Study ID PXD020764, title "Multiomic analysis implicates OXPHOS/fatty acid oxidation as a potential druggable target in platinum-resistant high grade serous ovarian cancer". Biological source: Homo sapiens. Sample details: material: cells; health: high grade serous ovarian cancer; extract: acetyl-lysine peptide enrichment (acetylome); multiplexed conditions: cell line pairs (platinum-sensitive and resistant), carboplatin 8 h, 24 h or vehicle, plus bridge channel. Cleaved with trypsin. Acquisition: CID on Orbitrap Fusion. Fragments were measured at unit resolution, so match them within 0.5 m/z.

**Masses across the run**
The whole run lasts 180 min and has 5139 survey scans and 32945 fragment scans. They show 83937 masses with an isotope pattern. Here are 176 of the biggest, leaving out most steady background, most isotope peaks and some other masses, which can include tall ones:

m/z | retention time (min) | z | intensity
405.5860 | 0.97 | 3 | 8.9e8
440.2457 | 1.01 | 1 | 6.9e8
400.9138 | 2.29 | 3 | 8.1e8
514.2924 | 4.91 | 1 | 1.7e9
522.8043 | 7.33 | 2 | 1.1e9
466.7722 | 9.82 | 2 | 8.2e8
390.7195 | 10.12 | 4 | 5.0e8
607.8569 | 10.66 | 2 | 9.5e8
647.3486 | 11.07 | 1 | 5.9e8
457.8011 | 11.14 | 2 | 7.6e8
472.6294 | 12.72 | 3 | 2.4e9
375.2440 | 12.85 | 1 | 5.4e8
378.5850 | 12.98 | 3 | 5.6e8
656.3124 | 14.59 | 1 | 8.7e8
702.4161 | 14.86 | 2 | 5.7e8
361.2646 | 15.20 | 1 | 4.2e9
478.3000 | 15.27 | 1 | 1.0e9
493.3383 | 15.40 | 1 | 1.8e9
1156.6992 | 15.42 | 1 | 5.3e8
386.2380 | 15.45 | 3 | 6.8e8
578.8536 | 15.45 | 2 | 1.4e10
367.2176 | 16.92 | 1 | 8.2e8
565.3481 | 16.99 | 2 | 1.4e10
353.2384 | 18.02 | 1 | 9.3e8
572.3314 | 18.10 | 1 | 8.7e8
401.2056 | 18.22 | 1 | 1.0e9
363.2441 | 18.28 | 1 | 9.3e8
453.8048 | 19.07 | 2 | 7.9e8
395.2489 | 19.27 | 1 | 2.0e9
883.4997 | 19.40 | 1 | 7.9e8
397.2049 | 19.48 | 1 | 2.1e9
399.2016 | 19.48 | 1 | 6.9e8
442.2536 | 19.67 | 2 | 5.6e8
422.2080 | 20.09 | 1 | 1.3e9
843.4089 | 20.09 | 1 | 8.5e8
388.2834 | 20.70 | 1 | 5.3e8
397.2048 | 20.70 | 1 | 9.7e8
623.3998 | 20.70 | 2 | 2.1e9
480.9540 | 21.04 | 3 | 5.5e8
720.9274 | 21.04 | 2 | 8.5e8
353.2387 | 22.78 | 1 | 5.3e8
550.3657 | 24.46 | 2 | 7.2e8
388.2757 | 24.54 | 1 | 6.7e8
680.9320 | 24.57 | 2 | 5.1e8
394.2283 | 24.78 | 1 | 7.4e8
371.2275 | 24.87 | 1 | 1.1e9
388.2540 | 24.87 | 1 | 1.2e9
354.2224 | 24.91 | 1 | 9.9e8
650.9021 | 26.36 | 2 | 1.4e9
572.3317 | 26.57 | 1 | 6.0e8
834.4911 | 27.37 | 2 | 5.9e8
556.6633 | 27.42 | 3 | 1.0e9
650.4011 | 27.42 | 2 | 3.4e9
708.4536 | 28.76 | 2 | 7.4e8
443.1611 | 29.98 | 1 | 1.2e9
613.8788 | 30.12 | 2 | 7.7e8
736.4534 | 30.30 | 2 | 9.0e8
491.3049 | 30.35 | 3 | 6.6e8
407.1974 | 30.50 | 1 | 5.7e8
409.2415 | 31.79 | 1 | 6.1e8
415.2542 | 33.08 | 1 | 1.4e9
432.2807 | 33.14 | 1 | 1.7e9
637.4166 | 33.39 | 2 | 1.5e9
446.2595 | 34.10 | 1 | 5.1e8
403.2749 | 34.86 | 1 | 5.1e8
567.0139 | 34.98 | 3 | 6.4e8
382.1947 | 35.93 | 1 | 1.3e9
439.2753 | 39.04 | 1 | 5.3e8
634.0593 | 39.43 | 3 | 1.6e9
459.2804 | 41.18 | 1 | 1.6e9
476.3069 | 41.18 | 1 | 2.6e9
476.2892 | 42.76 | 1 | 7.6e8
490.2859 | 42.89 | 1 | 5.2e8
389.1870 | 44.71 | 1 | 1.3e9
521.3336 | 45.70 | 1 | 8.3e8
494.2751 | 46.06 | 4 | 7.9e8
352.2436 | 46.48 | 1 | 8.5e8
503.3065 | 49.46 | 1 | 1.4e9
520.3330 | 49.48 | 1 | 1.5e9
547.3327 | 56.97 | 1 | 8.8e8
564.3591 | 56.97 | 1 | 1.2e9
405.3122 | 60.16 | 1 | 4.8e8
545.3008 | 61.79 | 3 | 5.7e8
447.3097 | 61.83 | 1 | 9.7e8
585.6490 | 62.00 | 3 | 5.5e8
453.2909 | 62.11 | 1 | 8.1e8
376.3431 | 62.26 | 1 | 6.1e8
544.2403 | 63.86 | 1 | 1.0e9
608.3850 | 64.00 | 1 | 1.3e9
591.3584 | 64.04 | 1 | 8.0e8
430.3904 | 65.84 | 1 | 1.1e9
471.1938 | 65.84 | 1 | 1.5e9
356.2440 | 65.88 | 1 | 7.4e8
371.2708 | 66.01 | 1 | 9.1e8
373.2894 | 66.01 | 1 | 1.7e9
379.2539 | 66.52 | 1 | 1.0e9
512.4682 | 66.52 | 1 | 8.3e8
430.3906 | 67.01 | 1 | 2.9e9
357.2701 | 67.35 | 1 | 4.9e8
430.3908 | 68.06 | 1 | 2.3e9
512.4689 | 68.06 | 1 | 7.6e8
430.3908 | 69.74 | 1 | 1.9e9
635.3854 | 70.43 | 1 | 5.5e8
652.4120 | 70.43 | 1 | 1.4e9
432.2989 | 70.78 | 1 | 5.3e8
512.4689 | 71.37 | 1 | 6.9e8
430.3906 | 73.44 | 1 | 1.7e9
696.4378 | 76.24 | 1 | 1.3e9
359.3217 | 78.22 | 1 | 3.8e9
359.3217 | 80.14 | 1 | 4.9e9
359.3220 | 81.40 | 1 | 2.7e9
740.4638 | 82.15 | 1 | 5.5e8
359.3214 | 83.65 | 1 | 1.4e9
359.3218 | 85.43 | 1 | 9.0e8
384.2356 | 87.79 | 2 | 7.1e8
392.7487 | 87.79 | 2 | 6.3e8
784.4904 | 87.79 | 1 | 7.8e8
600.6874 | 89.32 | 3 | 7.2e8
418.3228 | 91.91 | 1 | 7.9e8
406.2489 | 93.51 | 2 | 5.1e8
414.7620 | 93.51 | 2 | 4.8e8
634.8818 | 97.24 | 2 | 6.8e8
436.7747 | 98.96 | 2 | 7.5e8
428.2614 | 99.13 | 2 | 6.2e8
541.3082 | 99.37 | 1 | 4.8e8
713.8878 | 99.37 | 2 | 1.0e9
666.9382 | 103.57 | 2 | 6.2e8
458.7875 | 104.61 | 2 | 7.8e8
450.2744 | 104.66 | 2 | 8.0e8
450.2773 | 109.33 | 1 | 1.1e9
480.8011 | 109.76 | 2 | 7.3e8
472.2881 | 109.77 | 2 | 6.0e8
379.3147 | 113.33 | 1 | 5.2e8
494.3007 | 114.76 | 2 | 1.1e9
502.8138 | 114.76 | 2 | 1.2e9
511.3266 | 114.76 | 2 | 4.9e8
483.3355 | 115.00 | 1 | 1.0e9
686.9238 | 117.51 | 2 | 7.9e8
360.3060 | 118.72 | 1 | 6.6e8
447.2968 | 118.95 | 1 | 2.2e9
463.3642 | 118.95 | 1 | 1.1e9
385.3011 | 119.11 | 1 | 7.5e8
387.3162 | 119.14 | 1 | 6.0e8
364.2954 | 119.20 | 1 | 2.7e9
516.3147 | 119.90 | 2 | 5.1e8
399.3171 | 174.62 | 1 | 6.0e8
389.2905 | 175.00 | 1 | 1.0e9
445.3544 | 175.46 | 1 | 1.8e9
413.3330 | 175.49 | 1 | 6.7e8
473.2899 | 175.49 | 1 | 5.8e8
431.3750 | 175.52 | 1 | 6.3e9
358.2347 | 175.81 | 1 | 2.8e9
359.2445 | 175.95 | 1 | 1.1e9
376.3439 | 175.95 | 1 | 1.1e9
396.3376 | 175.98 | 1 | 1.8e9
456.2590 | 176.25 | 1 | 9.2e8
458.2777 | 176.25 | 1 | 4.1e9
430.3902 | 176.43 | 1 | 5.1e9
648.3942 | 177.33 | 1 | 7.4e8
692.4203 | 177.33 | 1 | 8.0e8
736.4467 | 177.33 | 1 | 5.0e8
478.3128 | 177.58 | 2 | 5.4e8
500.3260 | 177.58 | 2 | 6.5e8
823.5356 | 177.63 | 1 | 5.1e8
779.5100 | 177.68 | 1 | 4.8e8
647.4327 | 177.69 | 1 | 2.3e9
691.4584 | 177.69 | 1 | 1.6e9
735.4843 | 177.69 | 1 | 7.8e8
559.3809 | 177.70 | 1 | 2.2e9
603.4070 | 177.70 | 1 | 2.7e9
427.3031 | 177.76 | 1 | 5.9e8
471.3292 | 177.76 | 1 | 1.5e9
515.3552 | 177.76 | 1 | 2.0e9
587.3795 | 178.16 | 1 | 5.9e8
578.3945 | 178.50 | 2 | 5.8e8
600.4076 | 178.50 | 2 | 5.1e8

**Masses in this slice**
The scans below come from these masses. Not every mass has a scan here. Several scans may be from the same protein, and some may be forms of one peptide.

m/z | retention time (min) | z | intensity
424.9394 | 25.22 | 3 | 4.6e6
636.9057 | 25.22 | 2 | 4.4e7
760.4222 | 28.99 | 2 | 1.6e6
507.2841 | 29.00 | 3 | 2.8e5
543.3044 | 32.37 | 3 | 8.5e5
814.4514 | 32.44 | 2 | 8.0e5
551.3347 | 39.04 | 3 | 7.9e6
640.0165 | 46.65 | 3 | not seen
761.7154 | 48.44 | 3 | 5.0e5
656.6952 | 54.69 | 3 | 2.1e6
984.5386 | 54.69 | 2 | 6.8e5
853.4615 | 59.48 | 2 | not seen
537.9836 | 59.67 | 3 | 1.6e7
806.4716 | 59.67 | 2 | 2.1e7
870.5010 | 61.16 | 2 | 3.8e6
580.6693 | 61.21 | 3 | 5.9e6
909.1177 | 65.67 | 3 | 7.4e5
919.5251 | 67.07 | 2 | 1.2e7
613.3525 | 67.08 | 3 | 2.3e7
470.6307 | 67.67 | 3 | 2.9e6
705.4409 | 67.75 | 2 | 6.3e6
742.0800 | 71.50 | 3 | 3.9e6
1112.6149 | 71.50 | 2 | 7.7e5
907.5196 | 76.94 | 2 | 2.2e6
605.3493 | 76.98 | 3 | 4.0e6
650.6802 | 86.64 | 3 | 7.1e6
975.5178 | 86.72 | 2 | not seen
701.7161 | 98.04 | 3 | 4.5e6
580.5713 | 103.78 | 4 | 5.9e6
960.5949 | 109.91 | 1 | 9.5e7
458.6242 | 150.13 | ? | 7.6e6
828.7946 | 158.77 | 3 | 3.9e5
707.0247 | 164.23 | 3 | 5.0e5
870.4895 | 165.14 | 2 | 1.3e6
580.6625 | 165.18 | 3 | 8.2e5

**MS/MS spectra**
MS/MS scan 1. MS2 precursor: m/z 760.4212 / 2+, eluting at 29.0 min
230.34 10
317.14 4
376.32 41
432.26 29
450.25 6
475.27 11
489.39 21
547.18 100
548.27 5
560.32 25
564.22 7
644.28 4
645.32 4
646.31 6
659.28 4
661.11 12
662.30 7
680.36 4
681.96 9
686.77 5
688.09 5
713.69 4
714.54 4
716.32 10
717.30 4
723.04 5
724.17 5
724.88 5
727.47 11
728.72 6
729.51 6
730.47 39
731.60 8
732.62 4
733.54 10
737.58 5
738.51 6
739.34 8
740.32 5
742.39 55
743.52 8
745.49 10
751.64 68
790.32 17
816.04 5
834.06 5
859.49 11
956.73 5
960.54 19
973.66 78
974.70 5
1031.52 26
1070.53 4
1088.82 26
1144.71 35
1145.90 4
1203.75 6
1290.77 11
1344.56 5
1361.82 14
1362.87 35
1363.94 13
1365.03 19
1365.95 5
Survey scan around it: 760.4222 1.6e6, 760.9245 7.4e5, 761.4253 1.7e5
Explained peaks: b1 = 317.14, y1 = 376.32, b2 = 432.26, y2 = 489.39, b3 = 547.18, b3 isotope = 548.27, y3 = 560.32, b4-NH3 = 644.28, b4 = 661.11, b4 isotope = 662.30, y4 = 730.47, y4 isotope = 731.60, parent-H2O^2 = 751.64, b5 = 790.32, y5 = 859.49, y6-NH3 = 956.73, b6 = 960.54, y6 = 973.66, y6 isotope = 974.70, b7 = 1031.52, y7-H2O = 1070.53, y7 = 1088.82, b8 = 1144.71, b8 isotope = 1145.90, y8 = 1203.75
Ranking:
* [TMT6plex]-SDDNEK[Acetyl]ALK[TMT6plex] [very high]
From: Adenylate kinase 2, mitochondrial (AK2, P54819)

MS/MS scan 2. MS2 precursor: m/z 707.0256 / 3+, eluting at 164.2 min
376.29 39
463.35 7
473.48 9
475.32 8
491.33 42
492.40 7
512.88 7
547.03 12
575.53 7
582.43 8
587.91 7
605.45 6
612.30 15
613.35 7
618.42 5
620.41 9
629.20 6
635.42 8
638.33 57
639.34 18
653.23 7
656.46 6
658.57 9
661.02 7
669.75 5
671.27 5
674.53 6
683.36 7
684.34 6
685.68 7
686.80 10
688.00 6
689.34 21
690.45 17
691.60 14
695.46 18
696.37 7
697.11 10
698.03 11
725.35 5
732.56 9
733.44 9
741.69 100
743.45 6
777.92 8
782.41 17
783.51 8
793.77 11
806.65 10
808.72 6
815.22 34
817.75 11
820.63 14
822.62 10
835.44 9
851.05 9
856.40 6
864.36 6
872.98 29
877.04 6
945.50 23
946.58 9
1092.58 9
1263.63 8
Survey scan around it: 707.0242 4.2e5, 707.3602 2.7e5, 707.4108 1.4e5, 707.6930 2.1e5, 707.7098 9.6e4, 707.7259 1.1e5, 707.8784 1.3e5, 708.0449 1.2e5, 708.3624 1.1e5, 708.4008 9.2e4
Explained peaks: y1 = 376.29, y2 = 491.33, y2 isotope = 492.40, b6^2 = 547.03, b7^2 = 575.53, y8^2 = 587.91, y3-H2O = 620.41, b3-H2O = 635.42, y3 = 638.33, y3 isotope = 639.34, b3 = 653.23, b10-H2O^2 = 732.56, b10^2 = 741.69, b4 = 782.41, b4 isotope = 783.51, b11^2 = 815.22, y5 = 856.40, b5 = 945.50, b5 isotope = 946.58, b6 = 1092.58, b8 = 1263.63
Ranking:
* [TMT6plex]-EFFEYFGNFAFDK[TMT6plex] [very high]
From: Poly(A) RNA polymerase, mitochondrial (MTPAP, Q9NVV4)

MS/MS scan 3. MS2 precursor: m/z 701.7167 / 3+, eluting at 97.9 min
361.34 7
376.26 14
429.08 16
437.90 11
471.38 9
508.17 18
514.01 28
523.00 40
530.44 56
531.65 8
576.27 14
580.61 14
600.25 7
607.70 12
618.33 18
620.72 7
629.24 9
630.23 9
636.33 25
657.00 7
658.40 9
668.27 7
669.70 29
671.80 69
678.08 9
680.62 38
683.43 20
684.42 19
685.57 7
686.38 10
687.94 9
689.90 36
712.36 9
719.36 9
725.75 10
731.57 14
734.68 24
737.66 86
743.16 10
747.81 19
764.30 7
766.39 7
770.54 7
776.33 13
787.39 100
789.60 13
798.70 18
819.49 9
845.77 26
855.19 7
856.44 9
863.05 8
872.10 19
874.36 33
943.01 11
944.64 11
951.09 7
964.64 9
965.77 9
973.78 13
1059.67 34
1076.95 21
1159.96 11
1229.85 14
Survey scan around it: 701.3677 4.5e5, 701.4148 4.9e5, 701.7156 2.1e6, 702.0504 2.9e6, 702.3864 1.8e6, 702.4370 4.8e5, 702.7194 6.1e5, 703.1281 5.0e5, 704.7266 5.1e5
Explained peaks: y2 = 361.34, y6^2 = 437.90, b2 = 471.38, y3 = 508.17, y7^2 = 523.00, b8^2 = 530.44, y8^2 = 580.61, b3-H2O = 600.25, b3 or y4-H2O = 618.33, y9-H2O^2 = 620.72, y9^2 = 630.23, y4 = 636.33, y10^2 = 658.40, y5-H2O = 719.36, b4 = 731.57, b11^2 or y12-H2O^2 = 734.68, y5 = 737.66, b5-H2O = 770.54, b12-H2O^2 = 789.60, b12^2 = 798.70, y6-H2O = 856.44, b13-H2O^2 = 863.05, b13^2 = 872.10, y6 = 874.36, b7 = 944.64, b8 = 1059.67, b9 = 1229.85
Ranking:
* [TMT6plex]-QIFLGGVDK[Acetyl]HTQFWR [very high]
From: ADP/ATP translocase 3 (SLC25A6, P12236)

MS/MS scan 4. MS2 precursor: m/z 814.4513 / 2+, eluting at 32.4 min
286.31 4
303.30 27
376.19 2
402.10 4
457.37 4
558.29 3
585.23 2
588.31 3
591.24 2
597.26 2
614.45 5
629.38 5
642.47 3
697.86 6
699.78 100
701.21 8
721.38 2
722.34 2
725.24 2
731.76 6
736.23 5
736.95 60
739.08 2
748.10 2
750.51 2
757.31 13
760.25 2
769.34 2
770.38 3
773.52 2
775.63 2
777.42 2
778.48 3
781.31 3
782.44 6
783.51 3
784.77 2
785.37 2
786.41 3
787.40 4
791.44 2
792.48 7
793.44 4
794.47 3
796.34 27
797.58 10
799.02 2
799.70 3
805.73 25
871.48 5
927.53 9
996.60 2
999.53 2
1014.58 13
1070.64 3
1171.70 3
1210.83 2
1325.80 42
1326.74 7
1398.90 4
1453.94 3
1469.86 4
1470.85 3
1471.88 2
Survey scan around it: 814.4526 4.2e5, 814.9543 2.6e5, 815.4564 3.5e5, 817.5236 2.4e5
Explained peaks: y2 = 303.30, b2 = 457.37, b3 = 558.29, y5 = 614.45, b4 = 629.38, b5 = 757.31, a6 = 786.41, b6-H2O or y7-H2O = 796.34, parent-H2O^2 = 805.73, y8 = 871.48, b7 = 927.53, b8-H2O = 996.60, b8 = 1014.58, y10 = 1070.64, y11 = 1171.70, b10 = 1210.83, b11 = 1325.80, b11 isotope = 1326.74, b12 = 1453.94
Ranking:
* [TMT6plex]-GK[Acetyl]TAQGLSPVDQR [very high]
From: E3 ubiquitin-protein ligase TRIM33 (TRIM33, Q9UPN9)

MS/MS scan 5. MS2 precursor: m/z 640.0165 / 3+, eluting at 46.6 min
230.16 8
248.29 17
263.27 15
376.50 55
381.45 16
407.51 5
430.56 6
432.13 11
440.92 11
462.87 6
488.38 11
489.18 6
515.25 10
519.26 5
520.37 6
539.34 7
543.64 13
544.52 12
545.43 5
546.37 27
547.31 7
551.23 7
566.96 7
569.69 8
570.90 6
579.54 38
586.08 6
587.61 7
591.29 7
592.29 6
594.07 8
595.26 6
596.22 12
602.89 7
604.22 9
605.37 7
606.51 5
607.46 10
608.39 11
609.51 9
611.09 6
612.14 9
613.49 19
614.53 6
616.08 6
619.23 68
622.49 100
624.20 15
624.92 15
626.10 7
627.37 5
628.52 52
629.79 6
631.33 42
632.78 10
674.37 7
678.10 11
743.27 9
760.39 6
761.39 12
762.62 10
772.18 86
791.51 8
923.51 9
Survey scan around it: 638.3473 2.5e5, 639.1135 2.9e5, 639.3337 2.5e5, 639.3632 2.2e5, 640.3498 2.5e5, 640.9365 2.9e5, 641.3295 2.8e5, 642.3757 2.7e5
Explained peaks: y1 = 376.50, b7^2 = 543.64, y2 = 546.37, y2 isotope = 547.31, b8^2 = 579.54, b9^2 = 622.49, y3 = 674.37, b5 = 760.39, y4 = 761.39, b11^2 = 772.18, b6 = 923.51
Ranking:
* [TMT6plex]-DISTNYYASQK[Acetyl]K[TMT6plex] [very high]
From: Endoplasmin (HSP90B1, P14625)

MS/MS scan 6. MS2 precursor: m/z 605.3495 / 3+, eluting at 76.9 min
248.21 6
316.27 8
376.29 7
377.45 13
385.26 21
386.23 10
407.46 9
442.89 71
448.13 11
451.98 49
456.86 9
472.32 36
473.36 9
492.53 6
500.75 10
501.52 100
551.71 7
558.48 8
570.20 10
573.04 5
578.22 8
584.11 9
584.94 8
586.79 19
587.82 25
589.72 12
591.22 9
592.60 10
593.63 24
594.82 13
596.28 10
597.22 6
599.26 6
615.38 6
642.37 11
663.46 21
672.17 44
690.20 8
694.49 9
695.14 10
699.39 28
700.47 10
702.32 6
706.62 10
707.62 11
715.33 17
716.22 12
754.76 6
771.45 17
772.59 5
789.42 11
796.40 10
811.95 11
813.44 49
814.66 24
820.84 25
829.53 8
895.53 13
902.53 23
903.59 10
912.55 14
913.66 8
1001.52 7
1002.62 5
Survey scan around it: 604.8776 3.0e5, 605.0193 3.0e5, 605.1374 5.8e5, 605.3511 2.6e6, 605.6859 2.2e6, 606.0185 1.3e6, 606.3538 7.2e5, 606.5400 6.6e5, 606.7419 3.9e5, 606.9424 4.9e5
Explained peaks: y3 = 385.26, y7^2 = 407.46, b7-H2O^2 = 442.89, b7^2 = 451.98, y8^2 = 456.86, y4 = 472.32, y4 isotope = 473.36, b8-H2O^2 = 492.53, b8^2 = 501.52, b9^2 = 558.48, b10^2 = 586.79, b4 = 615.38, y5 = 642.37, b11^2 = 672.17, y6 = 699.39, y6 isotope = 700.47, b5 = 702.32, b12^2 = 715.33, b6-H2O = 771.45, b6-H2O isotope = 772.59, b6 = 789.42, y7-NH3 = 796.40, y7 = 813.44, y8-NH3 = 895.53, b7 = 902.53, b7 isotope = 903.59, y8 = 912.55, y8 isotope = 913.66, b8 = 1001.52
Ranking:
* [TMT6plex]-QSGLSSLVNGK[Acetyl]SPIR [very high]
From: E3 ubiquitin-protein ligase TRIM33 (TRIM33, Q9UPN9)

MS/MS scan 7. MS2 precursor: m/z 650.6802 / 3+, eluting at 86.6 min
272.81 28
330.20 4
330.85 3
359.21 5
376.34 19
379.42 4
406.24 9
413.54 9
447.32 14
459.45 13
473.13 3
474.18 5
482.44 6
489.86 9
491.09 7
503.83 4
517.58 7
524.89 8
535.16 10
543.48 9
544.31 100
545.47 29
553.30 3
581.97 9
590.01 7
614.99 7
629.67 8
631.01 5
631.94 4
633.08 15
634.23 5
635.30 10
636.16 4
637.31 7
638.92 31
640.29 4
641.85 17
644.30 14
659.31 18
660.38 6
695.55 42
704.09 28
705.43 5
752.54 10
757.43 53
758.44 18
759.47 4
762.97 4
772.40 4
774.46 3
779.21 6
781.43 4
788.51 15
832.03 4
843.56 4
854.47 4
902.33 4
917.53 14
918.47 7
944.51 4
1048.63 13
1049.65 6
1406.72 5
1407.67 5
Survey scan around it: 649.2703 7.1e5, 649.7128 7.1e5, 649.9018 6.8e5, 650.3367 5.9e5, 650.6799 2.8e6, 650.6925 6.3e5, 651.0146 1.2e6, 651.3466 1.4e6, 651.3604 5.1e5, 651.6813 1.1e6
Explained peaks: y3^2 = 272.81, y4^2 = 330.20, y1-NH3 = 359.21, y1 = 376.34, b4^2 = 379.42, y2 = 447.32, b5^2 = 459.45, b2 = 474.18, y7^2 = 517.58, b6^2 = 524.89, y3 = 544.31, y3 isotope = 545.47, b7^2 = 581.97, b3 = 644.30, y4 = 659.31, y4 isotope = 660.38, b9^2 = 704.09, b10^2 = 752.54, b4 = 757.43, b4 isotope = 758.44, y5 = 788.51, y6 = 902.33, b5 = 917.53, b5 isotope = 918.47, b6 = 1048.63, b6 isotope = 1049.65, b9 = 1406.72, b9 isotope = 1407.67
Ranking:
* [TMT6plex]-LMK[Acetyl]IC[Carbamidomethyl]MNEDPAK[TMT6plex] [very high]
From: Scaffold protein ILK (ILK, Q13418)

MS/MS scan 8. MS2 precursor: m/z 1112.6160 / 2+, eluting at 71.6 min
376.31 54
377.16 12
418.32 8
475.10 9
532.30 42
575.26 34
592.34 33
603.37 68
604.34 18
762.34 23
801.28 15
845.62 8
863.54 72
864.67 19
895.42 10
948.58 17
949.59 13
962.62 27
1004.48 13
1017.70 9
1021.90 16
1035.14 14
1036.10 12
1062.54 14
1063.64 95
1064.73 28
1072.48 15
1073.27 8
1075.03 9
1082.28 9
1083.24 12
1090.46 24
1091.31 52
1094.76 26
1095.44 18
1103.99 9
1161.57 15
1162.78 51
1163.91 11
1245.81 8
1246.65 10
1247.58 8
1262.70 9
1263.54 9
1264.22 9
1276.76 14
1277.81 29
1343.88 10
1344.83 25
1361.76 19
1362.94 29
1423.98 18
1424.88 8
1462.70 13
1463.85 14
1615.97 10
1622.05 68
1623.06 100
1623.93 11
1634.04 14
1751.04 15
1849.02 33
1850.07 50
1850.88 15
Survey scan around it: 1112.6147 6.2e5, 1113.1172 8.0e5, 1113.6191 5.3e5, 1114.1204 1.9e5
Explained peaks: y1 = 376.31, y1 isotope = 377.16, b2 = 418.32, b4 = 532.30, y3 = 592.34, b5 = 603.37, b5 isotope = 604.34, y5-H2O = 845.62, y5 = 863.54, y5 isotope = 864.67, b8 = 948.58, b8 isotope = 949.59, y6 = 962.62, b9 = 1062.54, y7 = 1063.64, y7 isotope = 1064.73, b10 = 1161.57, y8 = 1162.78, y8 isotope = 1163.91, b11 = 1262.70, y9 = 1276.76, b12-NH3 = 1344.83, b12 = 1361.76, y10 = 1423.98, y10 isotope = 1424.88, b13 = 1462.70, b13 isotope = 1463.85, b14-NH3 = 1615.97, y12 = 1622.05, b16 = 1849.02
Ranking:
* [TMT6plex]-STGGAPTFNVTVTK[Acetyl]TDK[TMT6plex] [very high]
From: Profilin-1 (PFN1, P07737)

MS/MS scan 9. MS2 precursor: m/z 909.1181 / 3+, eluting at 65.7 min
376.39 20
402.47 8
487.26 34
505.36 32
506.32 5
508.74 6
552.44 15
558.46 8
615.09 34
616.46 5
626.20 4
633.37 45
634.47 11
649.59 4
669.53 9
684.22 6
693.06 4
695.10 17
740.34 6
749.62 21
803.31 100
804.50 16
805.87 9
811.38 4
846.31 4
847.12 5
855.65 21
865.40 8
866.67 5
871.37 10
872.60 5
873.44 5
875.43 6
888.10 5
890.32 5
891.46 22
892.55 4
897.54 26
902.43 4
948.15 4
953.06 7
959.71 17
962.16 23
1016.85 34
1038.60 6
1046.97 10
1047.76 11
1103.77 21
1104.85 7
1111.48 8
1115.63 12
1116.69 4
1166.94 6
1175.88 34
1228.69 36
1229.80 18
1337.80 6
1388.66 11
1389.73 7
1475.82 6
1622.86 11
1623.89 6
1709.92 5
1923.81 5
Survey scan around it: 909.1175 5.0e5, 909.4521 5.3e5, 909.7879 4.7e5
Explained peaks: y1 = 376.39, y4^2 = 402.47, b2 = 487.26, y2 = 505.36, y2 isotope = 506.32, y8^2 = 552.44, b9^2 = 615.09, y3-NH3 = 616.46, y9^2 = 626.20, y3 = 633.37, y3 isotope = 634.47, y10^2 = 669.53, b10^2 = 695.10, y11^2 = 749.62, b12-H2O^2 = 803.31, y12^2 = 805.87, b13^2 = 855.65, b16-H2O^2 = 953.06, y6 = 959.71, b16^2 = 962.16, y7 = 1016.85, b17^2 = 1046.97, y8 = 1103.77, y8 isotope = 1104.85, b8 = 1115.63, b8 isotope = 1116.69, b19^2 = 1175.88, b9 = 1228.69, b9 isotope = 1229.80, y10 = 1337.80, b10 = 1388.66, b10 isotope = 1389.73, b11 = 1475.82, b12 = 1622.86, b12 isotope = 1623.89, b13 = 1709.92
Ranking:
* [TMT6plex]-QEPGTEDEIC[Carbamidomethyl]SFSGGVK[Acetyl]QEK[TMT6plex] [very high]
From: E3 ubiquitin-protein ligase TRIM33 (TRIM33, Q9UPN9)

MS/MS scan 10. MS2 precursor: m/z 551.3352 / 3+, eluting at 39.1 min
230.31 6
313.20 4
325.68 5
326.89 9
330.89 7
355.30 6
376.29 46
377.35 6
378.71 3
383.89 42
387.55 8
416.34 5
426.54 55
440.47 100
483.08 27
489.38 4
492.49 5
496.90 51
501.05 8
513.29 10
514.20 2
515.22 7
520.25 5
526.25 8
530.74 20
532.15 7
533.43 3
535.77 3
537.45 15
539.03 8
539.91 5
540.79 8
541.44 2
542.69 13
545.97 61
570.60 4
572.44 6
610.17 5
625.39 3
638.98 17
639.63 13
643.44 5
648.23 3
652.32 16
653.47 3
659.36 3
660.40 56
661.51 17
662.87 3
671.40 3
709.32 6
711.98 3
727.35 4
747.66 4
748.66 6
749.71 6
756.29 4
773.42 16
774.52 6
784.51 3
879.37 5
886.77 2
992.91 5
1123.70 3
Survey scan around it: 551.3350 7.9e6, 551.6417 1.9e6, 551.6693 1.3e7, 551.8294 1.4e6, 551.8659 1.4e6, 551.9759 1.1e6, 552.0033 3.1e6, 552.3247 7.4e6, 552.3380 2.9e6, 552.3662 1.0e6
Explained peaks: b4^2 = 326.89, b5^2 = 355.30, y1 = 376.29, y1 isotope = 377.35, b6^2 = 383.89, b10^3 = 426.54, b7^2 = 440.47, b8^2 = 496.90, b3 = 515.22, b10^2 = 638.98, b4 = 652.32, b4 isotope = 653.47, y3 = 660.40, y3 isotope = 661.51, b5 = 709.32, y4 = 773.42, y4 isotope = 774.52, b7 = 879.37
Ranking:
* [TMT6plex]-EGVHGGLINK[Acetyl]K[TMT6plex] [very high]
From: Profilin-1 (PFN1, P07737)

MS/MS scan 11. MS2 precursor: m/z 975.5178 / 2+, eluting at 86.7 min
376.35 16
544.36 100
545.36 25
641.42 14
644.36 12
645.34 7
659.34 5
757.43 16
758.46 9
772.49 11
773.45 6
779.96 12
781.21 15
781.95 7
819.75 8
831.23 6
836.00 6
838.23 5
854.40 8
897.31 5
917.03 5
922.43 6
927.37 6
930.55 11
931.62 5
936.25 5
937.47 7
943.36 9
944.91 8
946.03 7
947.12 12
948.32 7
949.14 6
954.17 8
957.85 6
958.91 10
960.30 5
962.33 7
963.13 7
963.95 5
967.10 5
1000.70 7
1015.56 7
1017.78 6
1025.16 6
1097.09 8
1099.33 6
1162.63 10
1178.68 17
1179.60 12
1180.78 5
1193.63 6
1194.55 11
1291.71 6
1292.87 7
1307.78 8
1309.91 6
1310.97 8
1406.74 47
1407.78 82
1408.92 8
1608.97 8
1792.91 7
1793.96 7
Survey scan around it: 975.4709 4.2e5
Same neutral mass as scan 7, at another charge and at about the same time. Shared peaks include that scan's b3, b4, b9, y1, y3 and y4.
Explained peaks: y1 = 376.35, y3 = 544.36, y3 isotope = 545.36, y4-H2O = 641.42, b3 = 644.36, b3 isotope = 645.34, y4 = 659.34, b4 = 757.43, b4 isotope = 758.46, y7-H2O = 1015.56, b7 = 1162.63, y8 = 1193.63, b8 = 1291.71, b9 = 1406.74
Ranking:
* [TMT6plex]-LMK[Acetyl]IC[Carbamidomethyl]MNEDPAK[TMT6plex] [very high]
From: Scaffold protein ILK (ILK, Q13418)

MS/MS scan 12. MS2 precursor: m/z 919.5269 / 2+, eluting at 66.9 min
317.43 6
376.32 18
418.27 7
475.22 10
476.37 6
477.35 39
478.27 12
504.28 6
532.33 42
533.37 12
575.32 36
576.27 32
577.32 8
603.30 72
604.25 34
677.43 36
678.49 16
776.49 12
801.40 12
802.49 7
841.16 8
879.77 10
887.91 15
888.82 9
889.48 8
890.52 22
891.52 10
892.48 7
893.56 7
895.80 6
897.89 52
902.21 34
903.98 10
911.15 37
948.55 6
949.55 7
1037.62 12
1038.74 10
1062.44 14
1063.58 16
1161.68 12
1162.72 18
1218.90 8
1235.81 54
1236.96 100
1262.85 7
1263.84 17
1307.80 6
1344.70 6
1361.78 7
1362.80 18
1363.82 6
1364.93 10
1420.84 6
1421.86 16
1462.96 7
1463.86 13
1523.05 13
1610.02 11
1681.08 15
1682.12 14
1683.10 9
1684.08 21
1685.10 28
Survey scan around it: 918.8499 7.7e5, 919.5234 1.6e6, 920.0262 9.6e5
Relative to scan 8, this peptide measures about 386.18 Da lighter. Recurring here: scan 8's b5, b8, b9, b10, b11, b12, b13 and y1. Shifted by that mass: that scan's y5 to 477.35 (y2 here), y7 to 677.43 (y4 here), y8 to 776.49 (y5 here), y9 to 890.52 (y6 here), y10 to 1037.62 (y7 here).
Explained peaks: y1 = 376.32, b2 = 418.27, b3 = 475.22, y2 = 477.35, y2 isotope = 478.27, a4 = 504.28, b4 = 532.33, b4 isotope = 533.37, a5 = 575.32, b5 = 603.30, b5 isotope = 604.25, y4 = 677.43, y4 isotope = 678.49, y5 = 776.49, b7 = 801.40, b7 isotope = 802.49, y6 = 890.52, y6 isotope = 891.52, b8 = 948.55, y7 = 1037.62, b9 = 1062.44, b10 = 1161.68, y9 = 1235.81, b11 = 1262.85, b12-NH3 = 1344.70, b12 = 1361.78, y12 = 1420.84, b13 = 1462.96
Ranking:
* [TMT6plex]-STGGAPTFNVTVTK[TMT6plex] [very high]
From: Profilin-1 (PFN1, P07737)

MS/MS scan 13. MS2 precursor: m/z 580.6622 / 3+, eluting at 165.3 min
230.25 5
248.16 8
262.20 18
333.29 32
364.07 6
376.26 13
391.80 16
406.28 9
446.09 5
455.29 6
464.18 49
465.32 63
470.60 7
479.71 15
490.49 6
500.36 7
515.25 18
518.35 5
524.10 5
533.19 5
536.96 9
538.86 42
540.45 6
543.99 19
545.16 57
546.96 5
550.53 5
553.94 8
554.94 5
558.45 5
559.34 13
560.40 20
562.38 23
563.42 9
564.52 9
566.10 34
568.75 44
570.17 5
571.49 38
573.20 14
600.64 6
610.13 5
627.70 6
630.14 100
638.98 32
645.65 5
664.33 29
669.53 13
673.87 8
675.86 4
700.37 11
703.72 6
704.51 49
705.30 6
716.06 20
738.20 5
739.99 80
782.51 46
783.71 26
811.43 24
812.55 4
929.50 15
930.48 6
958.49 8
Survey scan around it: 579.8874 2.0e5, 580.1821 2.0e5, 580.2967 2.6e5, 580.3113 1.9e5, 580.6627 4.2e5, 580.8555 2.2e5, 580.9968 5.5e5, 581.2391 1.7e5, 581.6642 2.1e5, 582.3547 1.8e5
Explained peaks: y2 = 262.20, y3 = 333.29, b6^2 = 391.80, y7^2 = 406.28, y4 = 464.18, b7^2 = 465.32, y8^2 = 479.71, b3 = 515.25, b8^2 = 538.86, y5-H2O = 559.34, b10-H2O^2 = 630.14, b10^2 = 638.98, y6 = 664.33, b5 = 669.53, b11^2 = 704.51, b12^2 = 739.99, b6 = 782.51, y7 = 811.43, y7 isotope = 812.55, b7 = 929.50, b7 isotope = 930.48, y8 = 958.49
Ranking:
* [TMT6plex]-TLAPGLFFSLMASR [very high]
From: Dehydrogenase/reductase SDR family member 7B (DHRS7B, Q6IAN0)

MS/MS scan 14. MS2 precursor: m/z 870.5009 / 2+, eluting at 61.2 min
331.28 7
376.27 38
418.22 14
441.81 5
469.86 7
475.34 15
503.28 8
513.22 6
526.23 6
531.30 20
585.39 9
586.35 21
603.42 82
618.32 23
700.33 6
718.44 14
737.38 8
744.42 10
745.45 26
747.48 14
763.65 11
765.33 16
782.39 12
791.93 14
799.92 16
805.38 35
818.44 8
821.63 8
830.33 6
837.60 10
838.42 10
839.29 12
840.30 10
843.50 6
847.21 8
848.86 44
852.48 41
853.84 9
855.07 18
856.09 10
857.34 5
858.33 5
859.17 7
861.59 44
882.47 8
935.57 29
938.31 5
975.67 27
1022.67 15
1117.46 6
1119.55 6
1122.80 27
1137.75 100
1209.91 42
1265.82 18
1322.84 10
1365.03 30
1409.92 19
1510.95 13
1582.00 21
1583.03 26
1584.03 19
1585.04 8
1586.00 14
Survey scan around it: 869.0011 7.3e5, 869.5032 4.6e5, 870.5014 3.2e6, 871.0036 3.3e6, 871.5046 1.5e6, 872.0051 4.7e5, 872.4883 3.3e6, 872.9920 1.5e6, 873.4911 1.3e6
Explained peaks: b1 = 331.28, y1 = 376.27, b2 = 418.22, y2 = 475.34, a3 = 503.28, b3-H2O = 513.22, b3 = 531.30, y3-H2O = 585.39, y3 = 603.42, b4 = 618.32, y4-H2O = 700.33, y4 = 718.44, a5 = 737.38, b5-H2O = 747.48, b5 = 765.33, y5 = 805.38, parent-H2O^2 = 861.59, b6 = 935.57, y6 = 975.67, b7 = 1022.67, b8-H2O = 1119.55, y7 = 1122.80, b8 = 1137.75, y8 = 1209.91, b9 = 1265.82, y9 = 1322.84, b10 = 1365.03, y10 = 1409.92
Ranking:
* [TMT6plex]-TSLSFK[Acetyl]SDQVK[TMT6plex] [very high]
From: E3 ubiquitin-protein ligase TRIM33 (TRIM33, Q9UPN9)

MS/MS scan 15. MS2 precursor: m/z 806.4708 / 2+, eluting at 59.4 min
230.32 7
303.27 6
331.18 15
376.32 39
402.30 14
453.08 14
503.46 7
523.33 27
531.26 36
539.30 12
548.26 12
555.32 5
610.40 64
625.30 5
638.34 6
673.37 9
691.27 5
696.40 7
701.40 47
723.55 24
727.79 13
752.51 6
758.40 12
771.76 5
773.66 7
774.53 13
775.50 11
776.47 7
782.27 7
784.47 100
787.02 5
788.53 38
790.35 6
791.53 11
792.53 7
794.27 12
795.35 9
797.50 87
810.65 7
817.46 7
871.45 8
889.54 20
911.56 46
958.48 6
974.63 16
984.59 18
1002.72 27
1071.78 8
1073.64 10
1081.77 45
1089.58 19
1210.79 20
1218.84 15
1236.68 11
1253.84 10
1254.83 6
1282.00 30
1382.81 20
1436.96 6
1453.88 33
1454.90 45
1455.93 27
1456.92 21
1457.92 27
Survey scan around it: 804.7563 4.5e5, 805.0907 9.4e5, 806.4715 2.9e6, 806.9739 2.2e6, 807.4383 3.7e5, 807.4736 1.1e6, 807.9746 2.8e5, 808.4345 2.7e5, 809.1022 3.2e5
Explained peaks: a1 = 303.27, b1 = 331.18, y1 = 376.32, b2 = 402.30, a3 = 503.46, y2 = 523.33, b3 = 531.26, y3 = 610.40, a4 = 673.37, b4 = 701.40, y4 = 723.55, a5 = 774.53, b5-H2O = 784.47, parent-H2O^2 = 797.50, y5 = 810.65, b6-H2O = 871.45, b6 = 889.54, y6 = 911.56, a7 = 974.63, b7-H2O = 984.59, b7 = 1002.72, b8-H2O = 1071.78, y7 = 1081.77, b8 = 1089.58, y8 = 1210.79, b9-H2O = 1218.84, b9 = 1236.68, y9 = 1282.00
Ranking:
* [TMT6plex]-TAEK[Acetyl]TSLSFK[TMT6plex] [very high]
From: E3 ubiquitin-protein ligase TRIM33 (TRIM33, Q9UPN9)

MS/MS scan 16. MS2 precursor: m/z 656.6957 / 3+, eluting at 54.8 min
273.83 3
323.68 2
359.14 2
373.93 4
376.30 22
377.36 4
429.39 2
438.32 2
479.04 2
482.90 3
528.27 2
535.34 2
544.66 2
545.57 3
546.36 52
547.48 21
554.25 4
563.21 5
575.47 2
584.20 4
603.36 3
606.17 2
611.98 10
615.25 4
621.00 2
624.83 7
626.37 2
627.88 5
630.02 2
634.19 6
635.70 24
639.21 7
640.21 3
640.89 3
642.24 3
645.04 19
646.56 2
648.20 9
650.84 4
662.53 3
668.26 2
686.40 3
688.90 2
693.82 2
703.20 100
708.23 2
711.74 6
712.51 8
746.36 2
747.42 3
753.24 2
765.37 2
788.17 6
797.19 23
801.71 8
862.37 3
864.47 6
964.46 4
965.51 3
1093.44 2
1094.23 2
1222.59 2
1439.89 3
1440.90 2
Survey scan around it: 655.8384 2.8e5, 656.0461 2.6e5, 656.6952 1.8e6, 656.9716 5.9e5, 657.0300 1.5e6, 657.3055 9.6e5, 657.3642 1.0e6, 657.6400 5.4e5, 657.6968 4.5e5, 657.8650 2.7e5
Explained peaks: y2^2 = 273.83, y4^2 = 373.93, y1 = 376.30, y1 isotope = 377.36, b7^2 = 482.90, y2-H2O = 528.27, y2 = 546.36, b9^2 = 611.98, b4 = 615.25, parent-H2O^3 = 650.84, b10^2 = 662.53, b5 = 686.40, b11-H2O^2 = 703.20, b11^2 = 711.74, y4 = 746.36, b12^2 or y12-H2O^2 = 797.19, b7 = 964.46, b7 isotope = 965.51, b8 = 1093.44, b9 = 1222.59
Ranking:
* [TMT6plex]-QASVADYEETVK[Acetyl]K[TMT6plex] [very high]
From: Alpha-aminoadipic semialdehyde dehydrogenase (ALDH7A1, P49419)

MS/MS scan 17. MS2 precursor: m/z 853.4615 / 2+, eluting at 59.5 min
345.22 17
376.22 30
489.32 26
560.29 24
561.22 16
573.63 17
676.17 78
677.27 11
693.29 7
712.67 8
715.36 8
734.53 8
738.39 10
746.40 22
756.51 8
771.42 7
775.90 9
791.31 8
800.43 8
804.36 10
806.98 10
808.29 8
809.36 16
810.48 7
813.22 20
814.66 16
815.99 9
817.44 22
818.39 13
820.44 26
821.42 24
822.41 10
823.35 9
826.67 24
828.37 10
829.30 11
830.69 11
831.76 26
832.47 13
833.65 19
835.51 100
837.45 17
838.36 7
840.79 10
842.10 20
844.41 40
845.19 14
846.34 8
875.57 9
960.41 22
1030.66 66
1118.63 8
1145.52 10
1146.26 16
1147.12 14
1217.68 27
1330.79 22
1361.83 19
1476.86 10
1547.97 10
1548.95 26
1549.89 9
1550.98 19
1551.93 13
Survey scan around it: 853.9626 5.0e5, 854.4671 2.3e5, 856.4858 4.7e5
Explained peaks: b1 = 345.22, y1 = 376.22, y2 = 489.32, y3 = 560.29, y7^2 or b7^2 = 573.63, b4 = 676.17, b4 isotope = 677.27, y4 = 746.40, b5-H2O = 828.37, b5-NH3 = 829.30, parent-H2O^2 = 844.41, b6 = 960.41, y6 = 1030.66, a7 = 1118.63, y7 = 1145.52, b8 = 1217.68, b9 = 1330.79, y9 = 1361.83
Ranking:
* [TMT6plex]-DSEDK[Acetyl]NWALK[TMT6plex] [very high]
From: Peregrin (BRPF1, P55201)

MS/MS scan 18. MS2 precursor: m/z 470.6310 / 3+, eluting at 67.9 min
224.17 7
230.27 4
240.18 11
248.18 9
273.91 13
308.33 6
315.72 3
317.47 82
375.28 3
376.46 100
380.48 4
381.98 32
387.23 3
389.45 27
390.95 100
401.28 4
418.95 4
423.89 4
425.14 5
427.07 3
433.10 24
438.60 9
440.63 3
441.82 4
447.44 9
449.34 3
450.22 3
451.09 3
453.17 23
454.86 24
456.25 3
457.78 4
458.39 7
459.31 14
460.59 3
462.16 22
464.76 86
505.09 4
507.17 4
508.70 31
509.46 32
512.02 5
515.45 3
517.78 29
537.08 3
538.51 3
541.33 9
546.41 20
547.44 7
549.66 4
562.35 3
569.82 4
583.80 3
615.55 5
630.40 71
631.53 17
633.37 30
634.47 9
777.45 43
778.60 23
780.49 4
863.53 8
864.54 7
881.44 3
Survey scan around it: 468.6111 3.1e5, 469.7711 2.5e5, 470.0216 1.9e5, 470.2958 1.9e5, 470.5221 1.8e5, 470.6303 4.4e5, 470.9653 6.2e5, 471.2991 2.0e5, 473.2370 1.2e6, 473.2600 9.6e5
Explained peaks: y2^2 = 273.91, b4^2 = 315.72, y3^2 = 317.47, y1 = 376.46, b5^2 = 389.45, y4^2 = 390.95, b6^2 = 433.10, y5^2 = 447.44, parent-H2O^3 = 464.76, b7^2 = 517.78, y2 = 546.41, y2 isotope = 547.44, b4 = 630.40, b4 isotope = 631.53, y3 = 633.37, y3 isotope = 634.47, b5 = 777.45, b5 isotope = 778.60, y4 = 780.49
Ranking:
* [TMT6plex]-TSVLFSK[Acetyl]K[TMT6plex] [high]
From: Peregrin (BRPF1, P55201)

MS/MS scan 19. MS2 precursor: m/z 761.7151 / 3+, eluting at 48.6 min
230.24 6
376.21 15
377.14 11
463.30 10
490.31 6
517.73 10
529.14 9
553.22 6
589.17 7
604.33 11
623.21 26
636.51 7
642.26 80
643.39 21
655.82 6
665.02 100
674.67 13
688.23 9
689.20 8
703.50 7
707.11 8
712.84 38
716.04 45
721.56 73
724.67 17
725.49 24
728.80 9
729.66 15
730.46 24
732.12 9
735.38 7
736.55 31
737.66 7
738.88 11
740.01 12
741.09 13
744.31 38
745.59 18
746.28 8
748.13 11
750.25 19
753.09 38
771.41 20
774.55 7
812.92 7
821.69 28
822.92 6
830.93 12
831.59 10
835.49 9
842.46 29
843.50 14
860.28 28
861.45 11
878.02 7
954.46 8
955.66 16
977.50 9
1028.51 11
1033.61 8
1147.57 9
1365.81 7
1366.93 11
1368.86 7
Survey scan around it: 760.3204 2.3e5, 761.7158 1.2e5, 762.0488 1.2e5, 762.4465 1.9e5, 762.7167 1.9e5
Explained peaks: b3 = 589.17, y5 = 642.26, y5 isotope = 643.39, b11^2 = 665.02, b4 = 688.23, y13-H2O^2 = 703.50, y13^2 = 712.84, b12^2 = 721.56, b5 = 745.59, b13-H2O^2 = 748.13, y6 = 771.41, b14^2 = 821.69, y7 = 842.46, y7 isotope = 843.50, b6 = 860.28, b6 isotope = 861.45, y8 = 955.66, b8 = 1028.51
Ranking:
* [TMT6plex]-ETEVGDPAGNELAEPEAK[Acetyl]R [very high]
From: tRNA-dihydrouridine(47) synthase [NAD(P)(+)]-like (DUS3L, Q96G46)

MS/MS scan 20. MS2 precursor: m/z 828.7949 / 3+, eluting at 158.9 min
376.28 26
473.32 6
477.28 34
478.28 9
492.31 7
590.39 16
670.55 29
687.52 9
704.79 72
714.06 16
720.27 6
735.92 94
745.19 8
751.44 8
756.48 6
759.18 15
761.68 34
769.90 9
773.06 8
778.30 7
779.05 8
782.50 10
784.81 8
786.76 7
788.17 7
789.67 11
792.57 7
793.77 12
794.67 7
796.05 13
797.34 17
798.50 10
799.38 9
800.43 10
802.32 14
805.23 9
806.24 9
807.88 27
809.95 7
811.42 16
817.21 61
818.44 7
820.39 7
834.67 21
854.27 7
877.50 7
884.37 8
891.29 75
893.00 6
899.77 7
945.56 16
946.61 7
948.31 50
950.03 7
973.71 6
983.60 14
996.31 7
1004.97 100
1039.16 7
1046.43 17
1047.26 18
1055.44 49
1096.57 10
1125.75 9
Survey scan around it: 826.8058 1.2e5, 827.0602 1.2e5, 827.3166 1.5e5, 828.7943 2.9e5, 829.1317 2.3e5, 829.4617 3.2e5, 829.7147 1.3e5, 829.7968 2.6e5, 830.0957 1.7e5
Explained peaks: y1 = 376.28, y6^2 = 473.32, y2 = 477.28, y2 isotope = 478.28, b6^2 = 492.31, y3 = 590.39, b9^2 = 670.55, b10-H2O^2 = 704.79, b10^2 = 714.06, y11^2 = 751.44, b5 = 797.34, b5 isotope = 798.50, b12^2 = 834.67, b13^2 = 891.29, y6 = 945.56, y6 isotope = 946.61, b14^2 = 948.31, b6 = 983.60, b15^2 = 1004.97, b16^2 = 1055.44, b7 = 1096.57
Ranking:
* [TMT6plex]-HDMLAWINESLQLNLTK[TMT6plex] [very high]
From: Microtubule-associated protein RP/EB family member 1 (MAPRE1, Q15691)

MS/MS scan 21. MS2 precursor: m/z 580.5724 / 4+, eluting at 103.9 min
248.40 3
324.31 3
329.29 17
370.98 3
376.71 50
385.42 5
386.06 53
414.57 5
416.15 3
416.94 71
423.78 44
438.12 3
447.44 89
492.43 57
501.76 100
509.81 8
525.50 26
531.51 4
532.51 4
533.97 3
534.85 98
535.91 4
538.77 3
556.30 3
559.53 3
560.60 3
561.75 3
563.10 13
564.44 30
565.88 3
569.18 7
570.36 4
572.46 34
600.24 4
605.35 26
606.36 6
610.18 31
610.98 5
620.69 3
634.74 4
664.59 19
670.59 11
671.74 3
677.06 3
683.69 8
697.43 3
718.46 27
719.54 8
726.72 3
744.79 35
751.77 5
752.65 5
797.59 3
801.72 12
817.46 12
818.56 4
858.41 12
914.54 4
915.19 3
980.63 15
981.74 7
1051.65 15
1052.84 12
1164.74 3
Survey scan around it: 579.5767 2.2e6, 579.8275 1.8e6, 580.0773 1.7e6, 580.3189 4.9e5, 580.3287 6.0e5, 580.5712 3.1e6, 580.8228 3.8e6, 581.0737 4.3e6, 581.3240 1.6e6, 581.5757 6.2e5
Explained peaks: none made
Ranking: unassigned

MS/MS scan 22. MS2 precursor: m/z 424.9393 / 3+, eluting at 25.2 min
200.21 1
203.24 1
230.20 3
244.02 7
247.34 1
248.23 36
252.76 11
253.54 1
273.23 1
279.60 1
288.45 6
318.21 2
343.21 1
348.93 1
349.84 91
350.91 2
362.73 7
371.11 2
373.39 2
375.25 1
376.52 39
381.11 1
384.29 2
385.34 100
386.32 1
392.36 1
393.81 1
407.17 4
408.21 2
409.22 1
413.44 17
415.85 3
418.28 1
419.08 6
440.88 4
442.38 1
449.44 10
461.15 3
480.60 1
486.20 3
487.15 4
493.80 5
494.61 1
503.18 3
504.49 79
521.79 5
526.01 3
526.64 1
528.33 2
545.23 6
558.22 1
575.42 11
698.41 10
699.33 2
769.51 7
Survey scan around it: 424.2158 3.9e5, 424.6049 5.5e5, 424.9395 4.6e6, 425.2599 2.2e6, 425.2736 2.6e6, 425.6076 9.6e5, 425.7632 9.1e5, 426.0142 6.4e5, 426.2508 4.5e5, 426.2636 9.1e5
Explained peaks: y2^2 = 252.76, y3^2 = 288.45, b4^2 = 349.84, y4^2 = 373.39, y1 or b5-H2O^2 = 376.52, b5^2 = 385.34, parent-H2O^3 = 419.08, b6^2 = 449.44, y2 = 504.49, b3 = 528.33, y3 = 575.42, b4 = 698.41, b4 isotope = 699.33, b5 = 769.51
Ranking:
* [TMT6plex]-AINK[Acetyl]AQK[TMT6plex] [high]
From: Histone H2B type 1-M (H2BC14, Q99879)

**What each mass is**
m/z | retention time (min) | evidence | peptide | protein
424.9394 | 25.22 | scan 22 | [TMT6plex]-AINK[Acetyl]AQK[TMT6plex] | H2BC14
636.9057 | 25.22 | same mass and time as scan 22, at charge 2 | [TMT6plex]-AINK[Acetyl]AQK[TMT6plex] | H2BC14
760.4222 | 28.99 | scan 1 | [TMT6plex]-SDDNEK[Acetyl]ALK[TMT6plex] | AK2
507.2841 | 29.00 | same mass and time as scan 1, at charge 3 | [TMT6plex]-SDDNEK[Acetyl]ALK[TMT6plex] | AK2
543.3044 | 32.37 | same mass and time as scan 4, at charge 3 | [TMT6plex]-GK[Acetyl]TAQGLSPVDQR | TRIM33
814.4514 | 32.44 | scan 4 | [TMT6plex]-GK[Acetyl]TAQGLSPVDQR | TRIM33
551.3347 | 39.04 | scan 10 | [TMT6plex]-EGVHGGLINK[Acetyl]K[TMT6plex] | PFN1
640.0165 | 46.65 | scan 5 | [TMT6plex]-DISTNYYASQK[Acetyl]K[TMT6plex] | HSP90B1
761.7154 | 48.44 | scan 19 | [TMT6plex]-ETEVGDPAGNELAEPEAK[Acetyl]R | DUS3L
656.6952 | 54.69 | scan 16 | [TMT6plex]-QASVADYEETVK[Acetyl]K[TMT6plex] | ALDH7A1
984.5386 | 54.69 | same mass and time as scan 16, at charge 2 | [TMT6plex]-QASVADYEETVK[Acetyl]K[TMT6plex] | ALDH7A1
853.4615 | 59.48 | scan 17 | [TMT6plex]-DSEDK[Acetyl]NWALK[TMT6plex] | BRPF1
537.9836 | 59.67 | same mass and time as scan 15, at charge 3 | [TMT6plex]-TAEK[Acetyl]TSLSFK[TMT6plex] | TRIM33
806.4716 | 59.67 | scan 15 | [TMT6plex]-TAEK[Acetyl]TSLSFK[TMT6plex] | TRIM33
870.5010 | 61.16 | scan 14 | [TMT6plex]-TSLSFK[Acetyl]SDQVK[TMT6plex] | TRIM33
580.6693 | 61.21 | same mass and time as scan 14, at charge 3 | [TMT6plex]-TSLSFK[Acetyl]SDQVK[TMT6plex] | TRIM33
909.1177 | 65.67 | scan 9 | [TMT6plex]-QEPGTEDEIC[Carbamidomethyl]SFSGGVK[Acetyl]QEK[TMT6plex] | TRIM33
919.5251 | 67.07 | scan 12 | [TMT6plex]-STGGAPTFNVTVTK[TMT6plex] | PFN1
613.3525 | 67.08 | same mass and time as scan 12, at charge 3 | [TMT6plex]-STGGAPTFNVTVTK[TMT6plex] | PFN1
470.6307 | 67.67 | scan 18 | [TMT6plex]-TSVLFSK[Acetyl]K[TMT6plex] | BRPF1
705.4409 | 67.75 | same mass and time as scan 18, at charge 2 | [TMT6plex]-TSVLFSK[Acetyl]K[TMT6plex] | BRPF1
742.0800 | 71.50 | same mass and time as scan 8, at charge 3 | [TMT6plex]-STGGAPTFNVTVTK[Acetyl]TDK[TMT6plex] | PFN1
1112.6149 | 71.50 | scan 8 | [TMT6plex]-STGGAPTFNVTVTK[Acetyl]TDK[TMT6plex] | PFN1
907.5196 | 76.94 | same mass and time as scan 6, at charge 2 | [TMT6plex]-QSGLSSLVNGK[Acetyl]SPIR | TRIM33
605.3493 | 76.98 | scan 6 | [TMT6plex]-QSGLSSLVNGK[Acetyl]SPIR | TRIM33
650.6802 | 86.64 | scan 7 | [TMT6plex]-LMK[Acetyl]IC[Carbamidomethyl]MNEDPAK[TMT6plex] | ILK
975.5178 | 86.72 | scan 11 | [TMT6plex]-LMK[Acetyl]IC[Carbamidomethyl]MNEDPAK[TMT6plex] | ILK
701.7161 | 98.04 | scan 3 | [TMT6plex]-QIFLGGVDK[Acetyl]HTQFWR | SLC25A6
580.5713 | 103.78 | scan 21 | unknown | -
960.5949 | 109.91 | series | probably an ethoxylated polymer, one of a series 44.026 Da apart in neutral mass | -
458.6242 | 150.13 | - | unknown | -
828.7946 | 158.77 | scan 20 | [TMT6plex]-HDMLAWINESLQLNLTK[TMT6plex] | MAPRE1
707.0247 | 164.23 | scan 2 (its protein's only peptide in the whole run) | [TMT6plex]-EFFEYFGNFAFDK[TMT6plex] | MTPAP (rests on one peptide)
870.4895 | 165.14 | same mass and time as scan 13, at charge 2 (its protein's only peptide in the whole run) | [TMT6plex]-TLAPGLFFSLMASR | DHRS7B (rests on one peptide)
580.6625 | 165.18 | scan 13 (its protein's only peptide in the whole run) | [TMT6plex]-TLAPGLFFSLMASR | DHRS7B (rests on one peptide)

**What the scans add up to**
- Scans 4, 6, 9, 14 and 15: 5 peptides of E3 ubiquitin-protein ligase TRIM33 (TRIM33, Q9UPN9). These scans cover residues 760-774, 777-796, 851-865 and 952-964 of its 1127 residues.
- Scans 8, 10 and 12: 3 peptides of Profilin-1 (PFN1, P07737). These scans cover residues 92-108 and 117-127 of its 140 residues.
- Scans 17 and 18: 2 peptides of Peregrin (BRPF1, P55201). These scans cover residues 576-585 and 890-897 of its 1214 residues.